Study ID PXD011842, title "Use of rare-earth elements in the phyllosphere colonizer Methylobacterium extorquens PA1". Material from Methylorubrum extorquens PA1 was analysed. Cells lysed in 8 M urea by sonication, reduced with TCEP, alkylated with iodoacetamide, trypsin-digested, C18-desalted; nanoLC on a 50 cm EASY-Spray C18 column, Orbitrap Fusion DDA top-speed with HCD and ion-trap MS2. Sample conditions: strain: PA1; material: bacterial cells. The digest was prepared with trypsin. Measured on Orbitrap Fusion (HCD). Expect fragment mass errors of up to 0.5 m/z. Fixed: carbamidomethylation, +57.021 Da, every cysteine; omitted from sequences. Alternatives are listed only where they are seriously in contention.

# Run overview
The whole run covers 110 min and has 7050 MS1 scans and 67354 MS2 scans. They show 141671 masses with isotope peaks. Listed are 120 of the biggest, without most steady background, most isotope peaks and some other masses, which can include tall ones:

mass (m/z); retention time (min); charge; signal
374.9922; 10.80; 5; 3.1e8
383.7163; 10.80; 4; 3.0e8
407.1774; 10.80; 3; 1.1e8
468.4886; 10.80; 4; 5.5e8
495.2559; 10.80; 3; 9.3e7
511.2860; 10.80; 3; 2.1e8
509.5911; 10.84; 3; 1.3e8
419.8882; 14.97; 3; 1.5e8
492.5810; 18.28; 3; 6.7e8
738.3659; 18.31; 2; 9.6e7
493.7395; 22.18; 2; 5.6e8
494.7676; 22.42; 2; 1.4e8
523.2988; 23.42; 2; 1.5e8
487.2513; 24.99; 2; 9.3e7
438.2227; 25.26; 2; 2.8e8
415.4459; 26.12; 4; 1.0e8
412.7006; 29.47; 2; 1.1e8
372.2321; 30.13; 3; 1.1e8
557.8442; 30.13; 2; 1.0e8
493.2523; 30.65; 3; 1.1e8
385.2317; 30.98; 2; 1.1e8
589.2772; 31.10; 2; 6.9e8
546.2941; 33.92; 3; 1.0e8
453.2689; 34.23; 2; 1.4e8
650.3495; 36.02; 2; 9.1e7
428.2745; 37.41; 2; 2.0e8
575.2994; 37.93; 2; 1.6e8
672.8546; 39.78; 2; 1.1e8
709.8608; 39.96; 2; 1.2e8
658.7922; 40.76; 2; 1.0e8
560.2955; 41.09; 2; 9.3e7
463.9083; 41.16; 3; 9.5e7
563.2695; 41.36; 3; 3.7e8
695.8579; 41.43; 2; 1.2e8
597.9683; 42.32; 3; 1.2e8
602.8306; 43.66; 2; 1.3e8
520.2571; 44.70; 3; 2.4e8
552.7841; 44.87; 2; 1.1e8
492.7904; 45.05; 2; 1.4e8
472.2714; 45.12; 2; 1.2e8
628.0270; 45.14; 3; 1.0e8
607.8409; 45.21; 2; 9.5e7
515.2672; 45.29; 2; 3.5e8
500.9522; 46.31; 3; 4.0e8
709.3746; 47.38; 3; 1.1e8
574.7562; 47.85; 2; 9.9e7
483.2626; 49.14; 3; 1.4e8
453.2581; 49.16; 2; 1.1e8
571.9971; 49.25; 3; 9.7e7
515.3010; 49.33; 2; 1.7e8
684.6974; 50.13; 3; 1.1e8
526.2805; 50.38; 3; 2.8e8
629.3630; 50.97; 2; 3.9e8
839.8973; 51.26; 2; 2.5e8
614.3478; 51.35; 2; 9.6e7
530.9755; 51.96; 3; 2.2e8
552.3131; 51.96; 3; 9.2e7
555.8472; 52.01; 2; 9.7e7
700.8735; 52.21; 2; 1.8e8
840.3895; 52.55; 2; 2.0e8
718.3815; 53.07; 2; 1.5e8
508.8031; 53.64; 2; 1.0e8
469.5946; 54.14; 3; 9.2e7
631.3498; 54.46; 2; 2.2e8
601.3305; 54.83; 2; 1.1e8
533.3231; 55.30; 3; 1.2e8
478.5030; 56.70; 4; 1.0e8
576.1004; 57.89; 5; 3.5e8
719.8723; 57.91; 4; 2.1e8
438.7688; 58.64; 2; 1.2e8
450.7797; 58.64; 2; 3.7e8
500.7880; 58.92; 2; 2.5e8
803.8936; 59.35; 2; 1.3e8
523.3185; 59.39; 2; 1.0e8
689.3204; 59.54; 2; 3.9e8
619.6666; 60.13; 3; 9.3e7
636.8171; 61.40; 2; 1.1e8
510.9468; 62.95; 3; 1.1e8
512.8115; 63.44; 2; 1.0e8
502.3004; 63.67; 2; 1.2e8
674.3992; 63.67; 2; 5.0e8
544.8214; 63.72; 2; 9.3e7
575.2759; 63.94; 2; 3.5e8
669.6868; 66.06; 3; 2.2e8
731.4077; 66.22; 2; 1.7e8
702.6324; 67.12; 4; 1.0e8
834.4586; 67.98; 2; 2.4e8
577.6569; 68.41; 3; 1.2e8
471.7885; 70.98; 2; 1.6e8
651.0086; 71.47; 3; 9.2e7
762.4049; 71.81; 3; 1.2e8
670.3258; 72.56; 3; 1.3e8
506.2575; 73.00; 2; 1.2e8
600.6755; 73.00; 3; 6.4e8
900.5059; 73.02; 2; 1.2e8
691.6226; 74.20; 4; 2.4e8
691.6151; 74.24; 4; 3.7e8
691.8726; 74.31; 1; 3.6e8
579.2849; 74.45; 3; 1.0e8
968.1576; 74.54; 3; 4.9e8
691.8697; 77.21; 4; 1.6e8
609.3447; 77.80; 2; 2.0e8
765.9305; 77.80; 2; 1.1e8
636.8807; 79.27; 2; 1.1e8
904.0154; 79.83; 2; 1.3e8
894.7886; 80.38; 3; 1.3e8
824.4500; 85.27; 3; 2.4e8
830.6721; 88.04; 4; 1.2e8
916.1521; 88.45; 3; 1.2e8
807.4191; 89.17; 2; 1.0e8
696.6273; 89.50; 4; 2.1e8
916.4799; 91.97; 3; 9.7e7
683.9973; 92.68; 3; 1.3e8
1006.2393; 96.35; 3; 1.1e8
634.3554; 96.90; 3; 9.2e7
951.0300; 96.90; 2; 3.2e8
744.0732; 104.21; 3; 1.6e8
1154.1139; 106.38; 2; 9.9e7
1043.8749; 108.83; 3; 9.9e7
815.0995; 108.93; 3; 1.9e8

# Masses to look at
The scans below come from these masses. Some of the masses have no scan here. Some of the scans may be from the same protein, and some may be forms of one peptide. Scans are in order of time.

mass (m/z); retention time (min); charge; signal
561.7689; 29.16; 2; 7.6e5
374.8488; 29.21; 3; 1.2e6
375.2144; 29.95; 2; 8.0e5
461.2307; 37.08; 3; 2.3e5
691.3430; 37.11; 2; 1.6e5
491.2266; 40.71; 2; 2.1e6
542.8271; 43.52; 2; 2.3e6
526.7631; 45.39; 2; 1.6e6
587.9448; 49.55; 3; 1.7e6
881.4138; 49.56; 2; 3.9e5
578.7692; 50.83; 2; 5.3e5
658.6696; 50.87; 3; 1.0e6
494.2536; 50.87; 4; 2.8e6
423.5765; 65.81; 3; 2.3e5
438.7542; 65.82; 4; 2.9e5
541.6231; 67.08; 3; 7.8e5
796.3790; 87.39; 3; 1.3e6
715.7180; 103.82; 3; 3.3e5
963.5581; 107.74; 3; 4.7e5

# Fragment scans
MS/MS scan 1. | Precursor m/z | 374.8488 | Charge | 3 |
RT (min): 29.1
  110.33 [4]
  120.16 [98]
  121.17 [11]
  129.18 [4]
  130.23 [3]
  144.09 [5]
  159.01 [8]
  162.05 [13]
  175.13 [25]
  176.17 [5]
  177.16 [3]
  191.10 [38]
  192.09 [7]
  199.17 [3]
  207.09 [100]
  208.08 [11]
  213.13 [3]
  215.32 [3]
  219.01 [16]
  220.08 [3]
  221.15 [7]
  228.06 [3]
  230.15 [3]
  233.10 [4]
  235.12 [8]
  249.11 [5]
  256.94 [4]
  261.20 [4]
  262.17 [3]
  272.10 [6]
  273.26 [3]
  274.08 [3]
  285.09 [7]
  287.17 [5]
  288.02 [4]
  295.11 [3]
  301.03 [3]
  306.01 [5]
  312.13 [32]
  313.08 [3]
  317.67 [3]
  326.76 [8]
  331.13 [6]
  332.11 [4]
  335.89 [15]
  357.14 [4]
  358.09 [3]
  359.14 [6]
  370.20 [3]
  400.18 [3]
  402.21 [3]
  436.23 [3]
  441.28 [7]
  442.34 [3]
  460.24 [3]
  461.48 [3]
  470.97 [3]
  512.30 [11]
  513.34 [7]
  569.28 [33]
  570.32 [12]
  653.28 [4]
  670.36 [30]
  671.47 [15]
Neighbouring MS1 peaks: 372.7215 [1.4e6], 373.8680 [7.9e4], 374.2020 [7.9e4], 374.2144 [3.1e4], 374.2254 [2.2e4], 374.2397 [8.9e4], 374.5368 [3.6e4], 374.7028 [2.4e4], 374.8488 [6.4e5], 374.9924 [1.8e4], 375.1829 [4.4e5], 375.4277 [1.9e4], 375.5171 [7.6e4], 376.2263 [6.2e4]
Ions assigned:
  175.13 y1 +R
  312.13 y2 +H
  441.28 y3 +E
  512.30 y4 +A
  569.28 y5 +G
  670.36 y6 +T
  335.89 y6++
  235.12 b2 +SF
  326.76 y6-H2O++
  207.09 a2
  120.16 immonium F
  570.32 y5 isotope
  671.47 y6 isotope
Suggested sequence: SFAFTGAEHR
Estimated confidence: confident, 99%
Close rivals: none
Protein: Methionine--tRNA ligase (metG, A0A2N9AL13, Methylorubrum extorquens)

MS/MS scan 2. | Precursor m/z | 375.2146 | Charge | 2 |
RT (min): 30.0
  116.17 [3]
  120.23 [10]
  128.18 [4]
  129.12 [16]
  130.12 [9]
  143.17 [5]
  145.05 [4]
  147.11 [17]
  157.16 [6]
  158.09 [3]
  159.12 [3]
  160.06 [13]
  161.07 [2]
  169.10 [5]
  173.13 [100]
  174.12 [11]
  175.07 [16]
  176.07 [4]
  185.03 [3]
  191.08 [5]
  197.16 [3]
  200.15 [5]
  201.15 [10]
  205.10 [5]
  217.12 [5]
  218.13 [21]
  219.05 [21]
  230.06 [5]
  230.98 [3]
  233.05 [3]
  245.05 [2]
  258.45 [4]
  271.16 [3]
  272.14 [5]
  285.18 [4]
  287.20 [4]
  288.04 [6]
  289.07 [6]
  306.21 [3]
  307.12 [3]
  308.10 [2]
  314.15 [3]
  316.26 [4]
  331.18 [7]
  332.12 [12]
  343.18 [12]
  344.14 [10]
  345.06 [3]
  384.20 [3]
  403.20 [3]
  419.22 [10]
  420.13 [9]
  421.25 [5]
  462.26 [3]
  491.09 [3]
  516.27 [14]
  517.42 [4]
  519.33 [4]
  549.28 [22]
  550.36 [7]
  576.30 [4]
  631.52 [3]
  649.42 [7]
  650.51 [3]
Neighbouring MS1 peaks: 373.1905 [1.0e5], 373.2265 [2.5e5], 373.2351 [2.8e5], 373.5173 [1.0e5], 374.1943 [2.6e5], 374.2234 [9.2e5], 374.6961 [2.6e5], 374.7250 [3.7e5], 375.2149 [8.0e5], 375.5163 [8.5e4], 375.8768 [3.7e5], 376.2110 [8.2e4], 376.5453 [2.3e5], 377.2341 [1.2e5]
Ions assigned:
  147.11 y1 +K
  218.13 y2 +A
  331.18 y3 +I
  462.26 y4 +M
  549.28 y5 +S
  201.15 b2 +SL
  288.04 b3 +S
  419.22 b4 +M
  129.12 y1-H2O
  200.15 y2-H2O
  314.15 y3-NH3
  173.13 a2
  550.36 y5 isotope
Suggested sequence: SLSMIAK
Estimated confidence: confident, 99%
Close rivals: none
Protein: Methionine--tRNA ligase (metG, A0A2N9AL13, Methylorubrum extorquens)

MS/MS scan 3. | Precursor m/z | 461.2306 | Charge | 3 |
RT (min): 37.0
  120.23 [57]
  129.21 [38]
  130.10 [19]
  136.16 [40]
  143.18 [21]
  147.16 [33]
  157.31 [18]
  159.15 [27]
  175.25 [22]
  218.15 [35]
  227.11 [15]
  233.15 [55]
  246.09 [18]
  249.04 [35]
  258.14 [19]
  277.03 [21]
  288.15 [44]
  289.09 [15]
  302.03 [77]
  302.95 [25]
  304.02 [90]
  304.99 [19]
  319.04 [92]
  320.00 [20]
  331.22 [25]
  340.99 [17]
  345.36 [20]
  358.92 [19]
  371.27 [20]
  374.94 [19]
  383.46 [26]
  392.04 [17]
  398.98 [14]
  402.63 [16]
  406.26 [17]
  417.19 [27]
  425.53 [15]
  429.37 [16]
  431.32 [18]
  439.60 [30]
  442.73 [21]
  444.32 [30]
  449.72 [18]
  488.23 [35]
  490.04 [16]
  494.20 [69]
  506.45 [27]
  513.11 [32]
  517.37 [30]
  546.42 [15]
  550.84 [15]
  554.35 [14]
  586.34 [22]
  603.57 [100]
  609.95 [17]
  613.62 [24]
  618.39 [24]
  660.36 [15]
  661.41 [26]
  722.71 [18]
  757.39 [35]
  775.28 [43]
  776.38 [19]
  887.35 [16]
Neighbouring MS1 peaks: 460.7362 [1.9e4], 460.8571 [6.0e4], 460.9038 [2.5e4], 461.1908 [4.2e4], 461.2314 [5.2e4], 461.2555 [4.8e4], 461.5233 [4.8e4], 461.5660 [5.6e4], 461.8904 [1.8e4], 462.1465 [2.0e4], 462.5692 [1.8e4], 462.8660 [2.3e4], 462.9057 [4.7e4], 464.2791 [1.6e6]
Ions assigned:
  147.16 y1 +K
  218.15 y2 +A
  331.22 y3 +L
  494.20 y4 +Y
  613.62 y11++
  288.15 b2 +RM
  417.19 b3 +E
  488.23 b4 +A
  660.36 b6 +N[+0.9840]G
  775.28 b7 +D
  618.39 b11++
  517.37 b9-H2O++
  129.21 a1
  136.16 immonium Y
  776.38 b7 isotope
Suggested sequence: RMEAN[+0.9840]GDIYLAK
Estimated confidence: confident, 99%
Close rivals: none
Protein: Methionine--tRNA ligase (metG, A0A2N9AL13, Methylorubrum extorquens)

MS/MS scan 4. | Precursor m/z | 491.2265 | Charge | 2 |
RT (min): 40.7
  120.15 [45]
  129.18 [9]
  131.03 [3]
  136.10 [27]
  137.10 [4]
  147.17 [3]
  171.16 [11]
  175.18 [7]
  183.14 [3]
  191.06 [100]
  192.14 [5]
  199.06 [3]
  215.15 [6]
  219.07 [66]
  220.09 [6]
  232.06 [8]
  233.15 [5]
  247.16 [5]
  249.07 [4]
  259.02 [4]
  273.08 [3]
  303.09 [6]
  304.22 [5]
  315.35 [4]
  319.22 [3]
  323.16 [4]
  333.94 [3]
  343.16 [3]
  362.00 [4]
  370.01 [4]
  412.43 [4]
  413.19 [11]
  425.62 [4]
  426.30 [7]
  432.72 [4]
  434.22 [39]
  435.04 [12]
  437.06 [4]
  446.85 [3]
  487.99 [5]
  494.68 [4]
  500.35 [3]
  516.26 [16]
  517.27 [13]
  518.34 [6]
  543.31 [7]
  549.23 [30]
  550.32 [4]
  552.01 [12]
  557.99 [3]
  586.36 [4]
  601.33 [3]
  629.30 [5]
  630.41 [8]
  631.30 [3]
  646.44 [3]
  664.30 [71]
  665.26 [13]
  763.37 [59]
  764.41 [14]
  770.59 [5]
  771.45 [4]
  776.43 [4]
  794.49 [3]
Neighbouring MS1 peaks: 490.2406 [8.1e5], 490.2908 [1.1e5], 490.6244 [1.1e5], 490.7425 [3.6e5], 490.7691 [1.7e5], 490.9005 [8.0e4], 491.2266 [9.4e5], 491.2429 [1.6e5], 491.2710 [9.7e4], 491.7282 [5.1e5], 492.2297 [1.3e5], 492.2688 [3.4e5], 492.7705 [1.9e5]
Ions assigned:
  175.18 y1 +R
  232.06 y2 +G
  303.09 y3 +A
  434.22 y4 +M
  549.23 y5 +D
  664.30 y6 +D
  763.37 y7 +V
  219.07 b2 +AF
  215.15 y2-NH3
  191.06 a2
  120.15 immonium F
  435.04 y4 isotope
  550.32 y5 isotope
  665.26 y6 isotope
  764.41 y7 isotope
Suggested sequence: AFVDDMAGR
Estimated confidence: confident, 99%
Close rivals: none
Protein: Methionine--tRNA ligase (metG, A0A2N9AL13, Methylorubrum extorquens)

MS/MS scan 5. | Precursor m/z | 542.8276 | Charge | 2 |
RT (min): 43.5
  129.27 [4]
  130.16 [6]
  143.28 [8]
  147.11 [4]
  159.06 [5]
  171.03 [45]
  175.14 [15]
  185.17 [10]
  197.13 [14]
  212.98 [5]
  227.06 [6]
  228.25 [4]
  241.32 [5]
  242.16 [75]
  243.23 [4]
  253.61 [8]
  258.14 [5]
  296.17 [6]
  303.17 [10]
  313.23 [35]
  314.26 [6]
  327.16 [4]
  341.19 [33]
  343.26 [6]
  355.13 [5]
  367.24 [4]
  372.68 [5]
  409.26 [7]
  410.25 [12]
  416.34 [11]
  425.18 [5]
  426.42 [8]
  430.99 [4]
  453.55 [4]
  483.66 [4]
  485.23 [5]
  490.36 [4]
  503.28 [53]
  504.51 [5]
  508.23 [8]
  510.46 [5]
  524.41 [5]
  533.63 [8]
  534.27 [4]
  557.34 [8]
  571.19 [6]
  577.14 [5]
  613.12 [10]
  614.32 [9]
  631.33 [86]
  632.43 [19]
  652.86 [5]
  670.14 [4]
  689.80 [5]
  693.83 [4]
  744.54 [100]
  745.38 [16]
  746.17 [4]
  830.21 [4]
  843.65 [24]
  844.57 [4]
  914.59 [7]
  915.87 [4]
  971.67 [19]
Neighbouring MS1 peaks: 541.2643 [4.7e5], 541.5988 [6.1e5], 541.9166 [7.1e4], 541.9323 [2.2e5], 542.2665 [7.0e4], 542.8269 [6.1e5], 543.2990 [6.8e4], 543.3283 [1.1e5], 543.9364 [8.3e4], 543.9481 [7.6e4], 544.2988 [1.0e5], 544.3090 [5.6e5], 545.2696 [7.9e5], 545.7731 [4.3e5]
Ions assigned:
  175.14 y1 +R
  303.17 y2 +Q
  416.34 y3 +I
  503.28 y4 +S
  631.33 y5 +Q
  744.54 y6 +I
  372.68 y6++
  843.65 y7 +V
  914.59 y8 +A
  971.67 y9 +G
  171.03 b2 +LG
  242.16 b3 +A
  341.19 b4 +V
  485.23 y4-H2O
  313.23 a4
  533.63 prec-H2O++
  632.43 y5 isotope
  745.38 y6 isotope
  844.57 y7 isotope
Suggested sequence: LGAVIQSIQR
Estimated confidence: confident, 99%
Close rivals: none
Protein: TetR family transcriptional regulator (KEC54_09415, A0AAX3WJY2, Methylorubrum extorquens)

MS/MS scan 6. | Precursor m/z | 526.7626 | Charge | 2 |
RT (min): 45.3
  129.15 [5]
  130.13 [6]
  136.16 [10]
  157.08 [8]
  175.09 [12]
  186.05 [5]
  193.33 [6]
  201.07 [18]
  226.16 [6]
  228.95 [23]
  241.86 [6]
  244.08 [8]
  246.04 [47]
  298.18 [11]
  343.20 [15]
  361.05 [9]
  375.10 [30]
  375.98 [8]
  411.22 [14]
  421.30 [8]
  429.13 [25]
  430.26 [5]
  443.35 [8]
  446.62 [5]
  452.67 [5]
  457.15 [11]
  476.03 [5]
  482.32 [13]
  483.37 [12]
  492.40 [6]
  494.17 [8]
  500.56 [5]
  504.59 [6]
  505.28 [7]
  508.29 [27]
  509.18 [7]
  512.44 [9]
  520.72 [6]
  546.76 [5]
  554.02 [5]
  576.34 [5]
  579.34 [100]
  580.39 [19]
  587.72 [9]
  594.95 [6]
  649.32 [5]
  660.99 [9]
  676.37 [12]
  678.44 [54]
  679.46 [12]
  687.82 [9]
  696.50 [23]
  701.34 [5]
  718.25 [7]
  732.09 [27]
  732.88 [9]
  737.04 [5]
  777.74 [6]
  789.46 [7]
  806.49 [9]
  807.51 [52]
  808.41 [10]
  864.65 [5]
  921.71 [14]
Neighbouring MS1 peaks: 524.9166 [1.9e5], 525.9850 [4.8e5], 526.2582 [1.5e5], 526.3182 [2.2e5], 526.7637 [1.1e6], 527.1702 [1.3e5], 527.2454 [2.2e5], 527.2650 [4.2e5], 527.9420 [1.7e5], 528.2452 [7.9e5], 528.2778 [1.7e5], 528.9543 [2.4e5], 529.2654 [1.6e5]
Ions assigned:
  175.09 y1 +R
  421.30 y3 +FV
  508.29 y4 +S
  579.34 y5 +A
  678.44 y6 +V
  807.51 y7 +E
  246.04 b2 +MN
  375.10 b3 +E
  157.08 y1-H2O
  789.46 y7-H2O
  457.15 b4-NH3
  375.98 b3 isotope
  509.18 y4 isotope
  580.39 y5 isotope
  679.46 y6 isotope
  808.41 y7 isotope
Suggested sequence: MNEVASFVR
Estimated confidence: confident, 99%
Close rivals: none
Protein: Methionine--tRNA ligase (metG, A0A2N9AL13, Methylorubrum extorquens)

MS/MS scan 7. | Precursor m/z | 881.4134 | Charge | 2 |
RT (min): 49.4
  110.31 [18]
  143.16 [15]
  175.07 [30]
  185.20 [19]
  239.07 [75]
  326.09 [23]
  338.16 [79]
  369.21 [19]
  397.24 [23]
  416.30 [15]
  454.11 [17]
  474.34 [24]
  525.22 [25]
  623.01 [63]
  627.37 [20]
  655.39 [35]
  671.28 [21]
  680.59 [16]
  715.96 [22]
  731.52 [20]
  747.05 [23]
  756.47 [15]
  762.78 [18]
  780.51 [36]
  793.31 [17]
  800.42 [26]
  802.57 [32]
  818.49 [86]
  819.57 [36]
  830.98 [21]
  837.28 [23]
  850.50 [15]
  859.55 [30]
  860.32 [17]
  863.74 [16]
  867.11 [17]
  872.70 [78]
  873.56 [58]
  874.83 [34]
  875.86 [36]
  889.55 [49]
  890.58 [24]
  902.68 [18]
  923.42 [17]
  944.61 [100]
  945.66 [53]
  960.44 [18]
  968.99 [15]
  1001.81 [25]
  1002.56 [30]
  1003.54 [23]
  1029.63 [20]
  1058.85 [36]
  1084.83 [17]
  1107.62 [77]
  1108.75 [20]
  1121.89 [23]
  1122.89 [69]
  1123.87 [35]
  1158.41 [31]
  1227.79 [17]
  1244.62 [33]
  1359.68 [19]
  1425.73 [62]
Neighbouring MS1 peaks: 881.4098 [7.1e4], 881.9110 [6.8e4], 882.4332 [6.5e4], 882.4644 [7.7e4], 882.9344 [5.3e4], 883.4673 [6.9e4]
Ions assigned:
  474.34 y3 +LWR
  731.52 y5 +QE
  802.57 y6 +A
  944.61 y8 +AA
  1107.62 y9 +Y
  1244.62 y10 +H
  623.01 y10++
  1359.68 y11 +D
  680.59 y11++
  715.96 y12++ +A
  780.51 y13++ +E
  830.98 y14++ +T
  655.39 b6
  818.49 b7 +Y
  889.55 b8 +A
  960.44 b9 +A
  1227.79 y10-NH3
  185.20 b2-H2O
  800.42 b7-H2O
  627.37 a6
  175.07 y1 or a2
  872.70 prec-H2O++
  110.31 immonium H
  819.57 b7 isotope
  890.58 b8 isotope
  945.66 y8 isotope
  1108.75 y9 isotope
Suggested sequence: TTEADHYAAAQELWR
Estimated confidence: confident, 99%
Close rivals: none
Protein: Methionine--tRNA ligase (metG, A0A2N9AL13, Methylorubrum extorquens)

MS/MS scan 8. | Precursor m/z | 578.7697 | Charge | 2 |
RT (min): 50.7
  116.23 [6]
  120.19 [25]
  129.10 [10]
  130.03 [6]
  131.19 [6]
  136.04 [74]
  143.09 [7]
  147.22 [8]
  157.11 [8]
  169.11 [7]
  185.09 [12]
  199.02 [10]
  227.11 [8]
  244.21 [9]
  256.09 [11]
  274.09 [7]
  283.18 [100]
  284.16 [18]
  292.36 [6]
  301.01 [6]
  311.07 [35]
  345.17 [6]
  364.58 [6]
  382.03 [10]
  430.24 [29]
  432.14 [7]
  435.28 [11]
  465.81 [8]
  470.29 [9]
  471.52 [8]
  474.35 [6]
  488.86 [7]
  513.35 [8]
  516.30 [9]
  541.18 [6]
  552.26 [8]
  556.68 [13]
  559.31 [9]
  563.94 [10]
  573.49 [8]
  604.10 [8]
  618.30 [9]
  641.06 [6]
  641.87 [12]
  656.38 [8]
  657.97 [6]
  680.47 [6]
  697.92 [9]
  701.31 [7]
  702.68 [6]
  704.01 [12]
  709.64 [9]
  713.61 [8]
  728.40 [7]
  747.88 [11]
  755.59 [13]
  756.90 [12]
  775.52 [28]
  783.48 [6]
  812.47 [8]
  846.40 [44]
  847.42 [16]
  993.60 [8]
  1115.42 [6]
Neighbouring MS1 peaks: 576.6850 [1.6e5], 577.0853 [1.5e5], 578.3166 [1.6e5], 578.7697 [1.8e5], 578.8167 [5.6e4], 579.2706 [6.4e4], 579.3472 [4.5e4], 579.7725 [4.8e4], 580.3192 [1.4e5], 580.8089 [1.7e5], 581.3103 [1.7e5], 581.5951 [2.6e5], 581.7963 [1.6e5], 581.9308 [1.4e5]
Ions assigned:
  147.22 y1 +K
  430.24 y3 +PW
  559.31 y4 +E
  846.40 y7 +ASE
  993.60 y8 +F
  311.07 b2 +YF
  382.03 b3 +A
  129.10 y1-H2O
  283.18 a2
  120.19 immonium F
  847.42 y7 isotope
Suggested sequence: YFASEEPWK
Estimated confidence: confident, 99%
Close rivals: none
Protein: Methionine--tRNA ligase (metG, A0A2N9AL13, Methylorubrum extorquens)

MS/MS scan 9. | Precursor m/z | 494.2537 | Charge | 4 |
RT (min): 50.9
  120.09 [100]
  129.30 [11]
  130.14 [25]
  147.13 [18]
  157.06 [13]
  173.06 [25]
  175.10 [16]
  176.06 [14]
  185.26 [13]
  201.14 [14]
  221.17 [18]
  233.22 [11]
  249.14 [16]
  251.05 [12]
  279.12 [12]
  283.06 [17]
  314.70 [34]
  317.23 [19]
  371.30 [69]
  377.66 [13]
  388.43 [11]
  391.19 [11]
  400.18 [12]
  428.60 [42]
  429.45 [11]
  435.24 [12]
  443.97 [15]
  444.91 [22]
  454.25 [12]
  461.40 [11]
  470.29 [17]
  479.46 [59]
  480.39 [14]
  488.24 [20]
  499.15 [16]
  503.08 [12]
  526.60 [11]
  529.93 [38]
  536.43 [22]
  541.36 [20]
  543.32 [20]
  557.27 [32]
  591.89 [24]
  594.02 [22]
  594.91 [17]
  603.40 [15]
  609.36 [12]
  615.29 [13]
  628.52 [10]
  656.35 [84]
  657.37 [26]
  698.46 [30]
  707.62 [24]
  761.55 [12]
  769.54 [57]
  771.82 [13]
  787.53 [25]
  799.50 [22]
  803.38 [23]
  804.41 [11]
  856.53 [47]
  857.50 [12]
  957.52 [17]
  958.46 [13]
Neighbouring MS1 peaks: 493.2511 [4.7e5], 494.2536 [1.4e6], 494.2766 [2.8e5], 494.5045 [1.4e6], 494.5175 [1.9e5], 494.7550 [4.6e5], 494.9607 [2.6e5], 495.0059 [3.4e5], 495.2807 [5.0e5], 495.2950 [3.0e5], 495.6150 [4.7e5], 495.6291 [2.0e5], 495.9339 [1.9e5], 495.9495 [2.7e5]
Ions assigned:
  147.13 y1 +K
  317.23 y3 +GL
  454.25 y4 +H
  698.46 y6 +DE
  799.50 y7 +T
  856.53 y8 +G
  957.52 y9 +T
  479.46 y9++
  529.93 y10++ +T
  603.40 y11++ +F
  557.27 b5
  656.35 b6 +V
  769.54 b7 +L
  130.14 y1-NH3
  201.14 a2
  120.09 immonium F
  657.37 b6 isotope
  857.50 y8 isotope
  958.46 y9 isotope
Suggested sequence: LDGRDVLFTTGTDEHGLK
Estimated confidence: confident, 99%
Close rivals: none
Protein: Methionine--tRNA ligase (metG, A0A2N9AL13, Methylorubrum extorquens)

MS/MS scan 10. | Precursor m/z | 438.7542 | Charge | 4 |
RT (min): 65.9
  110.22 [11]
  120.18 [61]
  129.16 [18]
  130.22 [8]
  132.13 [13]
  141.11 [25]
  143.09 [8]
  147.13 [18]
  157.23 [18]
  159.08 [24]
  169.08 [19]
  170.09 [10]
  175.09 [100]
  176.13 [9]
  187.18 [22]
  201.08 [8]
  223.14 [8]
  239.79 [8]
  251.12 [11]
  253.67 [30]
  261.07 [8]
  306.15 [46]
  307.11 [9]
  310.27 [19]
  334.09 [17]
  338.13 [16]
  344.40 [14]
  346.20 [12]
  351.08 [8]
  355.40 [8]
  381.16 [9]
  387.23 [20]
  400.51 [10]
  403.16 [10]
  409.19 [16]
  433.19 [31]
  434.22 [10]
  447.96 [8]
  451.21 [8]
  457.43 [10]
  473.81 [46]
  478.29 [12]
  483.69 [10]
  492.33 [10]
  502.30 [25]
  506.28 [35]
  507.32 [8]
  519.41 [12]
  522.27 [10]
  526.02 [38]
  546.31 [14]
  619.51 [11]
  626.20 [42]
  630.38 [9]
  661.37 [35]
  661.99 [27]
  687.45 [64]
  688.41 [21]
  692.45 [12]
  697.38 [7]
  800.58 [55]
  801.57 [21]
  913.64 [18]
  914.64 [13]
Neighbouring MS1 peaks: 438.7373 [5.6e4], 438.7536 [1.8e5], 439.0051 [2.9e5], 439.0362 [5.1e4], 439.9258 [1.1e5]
Ions assigned:
  175.09 y1 +R
  387.23 y3 +IV
  630.38 y5 +KD
  687.45 y6 +G
  344.40 y6++
  800.58 y7 +I
  913.64 y8 +I
  457.43 y8++
  526.02 y9++ +H
  661.37 y12++ +ASL
  473.81 y13+++ +P
  334.09 b2 +FW
  306.15 a2
  403.16 a3
  502.30 y4 or b4
  626.20 y11++ or b11++
  110.22 immonium H
  120.18 immonium F
  159.08 immonium W
  688.41 y6 isotope
  801.57 y7 isotope
  914.64 y8 isotope
Suggested sequence: FWPASLHIIGKDIVR
Estimated confidence: confident, 99%
Close rivals: none
Protein: Methionine--tRNA ligase (metG, A0A2N9AL13, Methylorubrum extorquens)

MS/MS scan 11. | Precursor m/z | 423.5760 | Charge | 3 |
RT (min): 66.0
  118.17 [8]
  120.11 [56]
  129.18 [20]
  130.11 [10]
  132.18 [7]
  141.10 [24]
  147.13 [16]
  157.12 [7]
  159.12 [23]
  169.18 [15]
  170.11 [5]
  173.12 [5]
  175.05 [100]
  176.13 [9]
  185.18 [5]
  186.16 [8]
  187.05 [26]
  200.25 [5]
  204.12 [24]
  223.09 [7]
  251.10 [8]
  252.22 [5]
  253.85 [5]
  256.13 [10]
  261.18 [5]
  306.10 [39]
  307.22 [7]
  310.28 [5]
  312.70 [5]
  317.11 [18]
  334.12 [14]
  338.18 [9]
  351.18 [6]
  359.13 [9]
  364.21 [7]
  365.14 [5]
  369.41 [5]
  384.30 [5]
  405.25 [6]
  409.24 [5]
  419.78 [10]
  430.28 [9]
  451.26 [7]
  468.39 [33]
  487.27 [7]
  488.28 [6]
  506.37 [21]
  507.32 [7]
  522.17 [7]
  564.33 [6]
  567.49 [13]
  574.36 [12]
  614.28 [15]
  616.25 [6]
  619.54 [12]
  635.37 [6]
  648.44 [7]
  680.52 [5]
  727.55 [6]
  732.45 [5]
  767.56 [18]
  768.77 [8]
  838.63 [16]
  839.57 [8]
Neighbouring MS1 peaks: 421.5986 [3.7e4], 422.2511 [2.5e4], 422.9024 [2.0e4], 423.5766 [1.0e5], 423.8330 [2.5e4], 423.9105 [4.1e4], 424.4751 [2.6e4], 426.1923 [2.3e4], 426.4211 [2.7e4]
Against scan 10, the neutral mass is about 483.28 Da lighter. The peaks in common include that scan's b2. Shifted by that mass, divided by the ion's charge: that scan's y5 to 147.13 (y1 here), y6 to 204.12 (y2 here), y7 to 317.11 (y3 here), y8 to 430.28 (y4 here), y12++ to 419.78 (y8++ here).
Ions assigned:
  147.13 y1 +K
  204.12 y2 +G
  317.11 y3 +I
  430.28 y4 +I
  567.49 y5 +H
  680.52 y6 +L
  767.56 y7 +S
  384.30 y7++
  838.63 y8 +A
  419.78 y8++
  468.39 y9++ +P
  334.12 b2 +FW
  129.18 y1-H2O
  186.16 y2-H2O
  187.05 y2-NH3
  306.10 a2
  120.11 immonium F
  159.12 immonium W
Suggested sequence: FWPASLHIIGK
Estimated confidence: confident, 99%
Close rivals: none
Protein: Methionine--tRNA ligase (metG, A0A2N9AL13, Methylorubrum extorquens)

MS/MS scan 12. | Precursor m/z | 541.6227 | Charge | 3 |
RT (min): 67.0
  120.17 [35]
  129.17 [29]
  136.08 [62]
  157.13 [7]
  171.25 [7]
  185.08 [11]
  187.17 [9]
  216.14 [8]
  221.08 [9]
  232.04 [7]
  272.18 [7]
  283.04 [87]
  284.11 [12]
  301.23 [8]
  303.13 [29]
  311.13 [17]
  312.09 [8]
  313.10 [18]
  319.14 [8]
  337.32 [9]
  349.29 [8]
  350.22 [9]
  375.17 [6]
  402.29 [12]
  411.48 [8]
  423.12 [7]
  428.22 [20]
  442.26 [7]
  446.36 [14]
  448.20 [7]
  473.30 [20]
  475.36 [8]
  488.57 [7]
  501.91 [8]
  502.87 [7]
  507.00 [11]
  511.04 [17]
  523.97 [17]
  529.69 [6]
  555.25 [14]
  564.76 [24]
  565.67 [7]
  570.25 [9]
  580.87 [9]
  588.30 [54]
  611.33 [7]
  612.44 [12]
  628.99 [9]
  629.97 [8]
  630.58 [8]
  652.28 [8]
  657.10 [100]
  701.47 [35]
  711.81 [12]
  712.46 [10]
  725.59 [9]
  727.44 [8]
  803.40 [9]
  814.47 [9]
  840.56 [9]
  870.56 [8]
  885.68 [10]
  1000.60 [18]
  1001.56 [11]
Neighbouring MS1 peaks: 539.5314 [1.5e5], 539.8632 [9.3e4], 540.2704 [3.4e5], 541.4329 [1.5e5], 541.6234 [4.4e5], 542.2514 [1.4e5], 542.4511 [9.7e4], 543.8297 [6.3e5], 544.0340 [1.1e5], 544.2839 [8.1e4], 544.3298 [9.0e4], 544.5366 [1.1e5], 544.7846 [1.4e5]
Ions assigned:
  232.04 y2 +GR
  303.13 y3 +A
  402.29 y4 +V
  473.30 y5 +A
  588.30 y6 +D
  701.47 y7 +L
  814.47 y8 +L
  1000.60 y10 +DA
  564.76 y11++ +K
  657.10 y13++ +PS
  311.13 b2 +YF
  611.33 b11++
  157.13 y1-H2O
  283.04 a2
  120.17 immonium F
  136.08 immonium Y
  1001.56 y10 isotope
Suggested sequence: YFPSKDALLDAVAGR
Estimated confidence: confident, 99%
Close rivals: none
Protein: TetR family transcriptional regulator (KEC54_09415, A0AAX3WJY2, Methylorubrum extorquens)

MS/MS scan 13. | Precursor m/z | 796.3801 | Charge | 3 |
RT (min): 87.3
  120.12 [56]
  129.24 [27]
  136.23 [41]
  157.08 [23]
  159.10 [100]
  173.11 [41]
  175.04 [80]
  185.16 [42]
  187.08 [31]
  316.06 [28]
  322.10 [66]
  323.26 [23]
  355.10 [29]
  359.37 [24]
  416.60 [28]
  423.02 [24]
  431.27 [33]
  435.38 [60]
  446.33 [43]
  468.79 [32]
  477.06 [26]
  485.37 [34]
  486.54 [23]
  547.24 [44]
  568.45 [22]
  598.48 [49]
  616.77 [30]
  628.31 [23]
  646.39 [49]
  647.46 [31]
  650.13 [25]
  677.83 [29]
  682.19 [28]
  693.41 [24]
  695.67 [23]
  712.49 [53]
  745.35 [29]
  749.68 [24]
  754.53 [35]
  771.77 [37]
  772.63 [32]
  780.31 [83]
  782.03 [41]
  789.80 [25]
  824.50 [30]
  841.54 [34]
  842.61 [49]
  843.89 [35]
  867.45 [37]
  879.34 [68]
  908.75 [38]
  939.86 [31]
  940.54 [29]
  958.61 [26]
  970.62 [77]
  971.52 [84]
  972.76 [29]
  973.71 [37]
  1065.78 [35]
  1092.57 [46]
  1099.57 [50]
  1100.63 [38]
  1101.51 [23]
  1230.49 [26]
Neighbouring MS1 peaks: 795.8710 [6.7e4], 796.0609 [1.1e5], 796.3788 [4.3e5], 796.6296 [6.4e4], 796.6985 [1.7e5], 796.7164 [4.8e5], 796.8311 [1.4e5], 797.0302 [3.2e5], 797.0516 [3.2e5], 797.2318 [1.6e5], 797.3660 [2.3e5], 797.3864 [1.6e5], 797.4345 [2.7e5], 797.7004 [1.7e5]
Ions assigned:
  175.04 y1 +R
  322.10 y2 +F
  435.38 y3 +L
  598.48 y4 +Y
  712.49 y5 +N
  841.54 y6 +E
  970.62 y7 +E
  1099.57 y8 +E
  1230.49 y9 +M
  646.39 b6
  842.61 b8 +PV
  971.52 b9 +E
  157.08 y1-H2O
  628.31 b6-H2O
  173.11 a2
  120.12 immonium F
  136.23 immonium Y
  159.10 immonium W
  1100.63 y8 isotope
Suggested sequence: SIKTDTPVEWMEEENYLFR
Estimated confidence: confident, 99%
Close rivals: none
Protein: Methionine--tRNA ligase (metG, A0A2N9AL13, Methylorubrum extorquens)

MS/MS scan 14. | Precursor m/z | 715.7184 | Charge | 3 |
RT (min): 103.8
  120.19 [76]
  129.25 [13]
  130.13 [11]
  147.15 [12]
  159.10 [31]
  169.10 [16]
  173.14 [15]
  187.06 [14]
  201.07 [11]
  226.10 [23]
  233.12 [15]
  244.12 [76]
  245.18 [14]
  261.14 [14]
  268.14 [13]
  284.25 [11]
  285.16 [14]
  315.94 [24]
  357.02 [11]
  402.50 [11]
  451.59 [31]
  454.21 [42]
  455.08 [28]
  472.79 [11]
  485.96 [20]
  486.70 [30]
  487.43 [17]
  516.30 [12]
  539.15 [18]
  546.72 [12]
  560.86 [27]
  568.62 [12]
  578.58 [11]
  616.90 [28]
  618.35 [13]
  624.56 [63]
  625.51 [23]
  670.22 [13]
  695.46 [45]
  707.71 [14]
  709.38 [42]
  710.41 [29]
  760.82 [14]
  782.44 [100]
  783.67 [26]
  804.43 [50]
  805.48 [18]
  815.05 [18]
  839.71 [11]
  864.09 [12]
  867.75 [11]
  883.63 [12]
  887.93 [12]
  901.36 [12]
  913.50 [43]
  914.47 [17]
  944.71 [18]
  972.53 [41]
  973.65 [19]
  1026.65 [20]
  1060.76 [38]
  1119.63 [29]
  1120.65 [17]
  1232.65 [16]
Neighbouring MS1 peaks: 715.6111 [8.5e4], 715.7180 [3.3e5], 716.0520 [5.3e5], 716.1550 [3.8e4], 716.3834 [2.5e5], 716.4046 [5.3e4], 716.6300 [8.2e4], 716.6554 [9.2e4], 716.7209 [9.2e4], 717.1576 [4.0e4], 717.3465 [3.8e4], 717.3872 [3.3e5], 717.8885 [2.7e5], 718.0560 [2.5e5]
Ions assigned:
  147.15 y1 +K
  244.12 y2 +P
  454.21 y4 +PL
  284.25 y5++ +L
  624.56 y6 +G
  695.46 y7 +A
  782.44 y8 +S
  913.50 y9 +M
  1026.65 y10 +L
  285.16 b2 +FH
  618.35 b5 +AVY
  804.43 b6 +W
  901.36 b7 +P
  451.59 b7++
  972.53 b8 +A
  486.70 b8++
  1119.63 b9 +F
  1232.65 b10 +L
  616.90 b10++
  120.19 immonium F
  159.10 immonium W
  625.51 y6 isotope
  805.48 b6 isotope
  914.47 y9 isotope
  973.65 b8 isotope
  1120.65 b9 isotope
Suggested sequence: FHAVYWPAFLMSAGLPLPK
Estimated confidence: confident, 99%
Close rivals: none
Protein: Methionine--tRNA ligase (metG, A0A2N9AL13, Methylorubrum extorquens)

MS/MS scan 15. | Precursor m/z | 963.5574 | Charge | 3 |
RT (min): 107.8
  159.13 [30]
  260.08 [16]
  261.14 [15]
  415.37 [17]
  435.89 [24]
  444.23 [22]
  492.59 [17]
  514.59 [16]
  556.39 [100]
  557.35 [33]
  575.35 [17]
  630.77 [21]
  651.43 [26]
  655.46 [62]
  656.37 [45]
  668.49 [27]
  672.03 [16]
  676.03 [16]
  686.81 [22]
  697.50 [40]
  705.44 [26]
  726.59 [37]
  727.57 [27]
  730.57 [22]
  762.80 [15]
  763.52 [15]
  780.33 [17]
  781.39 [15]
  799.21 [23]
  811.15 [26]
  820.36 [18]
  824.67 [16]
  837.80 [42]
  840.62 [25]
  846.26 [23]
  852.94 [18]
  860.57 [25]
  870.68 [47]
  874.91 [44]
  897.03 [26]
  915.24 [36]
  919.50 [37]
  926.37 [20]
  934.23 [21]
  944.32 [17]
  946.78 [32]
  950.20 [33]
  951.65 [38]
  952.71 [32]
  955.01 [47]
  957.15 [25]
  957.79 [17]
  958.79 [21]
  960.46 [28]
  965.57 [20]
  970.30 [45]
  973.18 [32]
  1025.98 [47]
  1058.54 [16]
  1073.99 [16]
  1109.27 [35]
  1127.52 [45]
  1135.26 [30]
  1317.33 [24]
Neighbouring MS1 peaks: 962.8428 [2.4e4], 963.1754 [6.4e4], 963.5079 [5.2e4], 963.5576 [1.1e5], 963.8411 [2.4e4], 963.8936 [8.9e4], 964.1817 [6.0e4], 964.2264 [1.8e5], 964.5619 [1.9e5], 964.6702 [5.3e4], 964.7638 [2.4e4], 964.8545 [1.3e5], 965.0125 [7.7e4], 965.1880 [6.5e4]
Ions assigned:
  556.39 y5
  655.46 y6 +V
  726.59 y7 +A
  1317.33 y26++
  1127.52 b10
  762.80 b15++
  1025.98 b20++
  846.26 b17-H2O++
  957.79 prec-H2O+++
Suggested sequence: RVGLMVQPFVPTAGAALLDLLAVPVNAR
Estimated confidence: fairly confident, 90%
Close rivals: none
Protein: Methionine--tRNA ligase (metG, A0A2N9AL13, Methylorubrum extorquens)

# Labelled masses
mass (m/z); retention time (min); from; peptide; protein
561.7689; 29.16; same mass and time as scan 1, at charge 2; SFAFTGAEHR; metG
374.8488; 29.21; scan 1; SFAFTGAEHR; metG
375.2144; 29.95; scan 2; SLSMIAK; metG
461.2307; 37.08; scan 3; RMEAN[+0.9840]GDIYLAK; metG
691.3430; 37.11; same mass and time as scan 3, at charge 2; RMEAN[+0.9840]GDIYLAK; metG
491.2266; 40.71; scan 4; AFVDDMAGR; metG
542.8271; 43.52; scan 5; LGAVIQSIQR; TetR family transcriptional regulator (A0AAX3WJY2)
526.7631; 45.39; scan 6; MNEVASFVR; metG
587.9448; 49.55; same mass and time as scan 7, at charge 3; TTEADHYAAAQELWR; metG
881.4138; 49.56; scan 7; TTEADHYAAAQELWR; metG
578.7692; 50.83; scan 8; YFASEEPWK; metG
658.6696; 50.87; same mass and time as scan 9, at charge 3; LDGRDVLFTTGTDEHGLK; metG
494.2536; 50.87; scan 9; LDGRDVLFTTGTDEHGLK; metG
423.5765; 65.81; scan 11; FWPASLHIIGK; metG
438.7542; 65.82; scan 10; FWPASLHIIGKDIVR; metG
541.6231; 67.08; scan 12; YFPSKDALLDAVAGR; TetR family transcriptional regulator (A0AAX3WJY2)
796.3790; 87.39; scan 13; SIKTDTPVEWMEEENYLFR; metG
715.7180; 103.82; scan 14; FHAVYWPAFLMSAGLPLPK; metG
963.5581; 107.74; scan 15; RVGLMVQPFVPTAGAALLDLLAVPVNAR; metG

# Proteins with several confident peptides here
- Scans 1, 2, 3, 4, 6, 7, 8, 9, 10, 11, 13, 14 and 15: 13 peptides of Methionine--tRNA ligase (metG, A0A2N9AL13, Methylorubrum extorquens). These scans cover residues 44-61, 75-83, 101-127, 155-173, 198-206, 259-292, 369-375, 431-439 and 461-498 of its 522 residues.
- Scans 5 and 12: 2 peptides of TetR family transcriptional regulator (KEC54_09415, A0AAX3WJY2, Methylorubrum extorquens). These scans cover residues 90-104 and 227-236 of its 243 residues.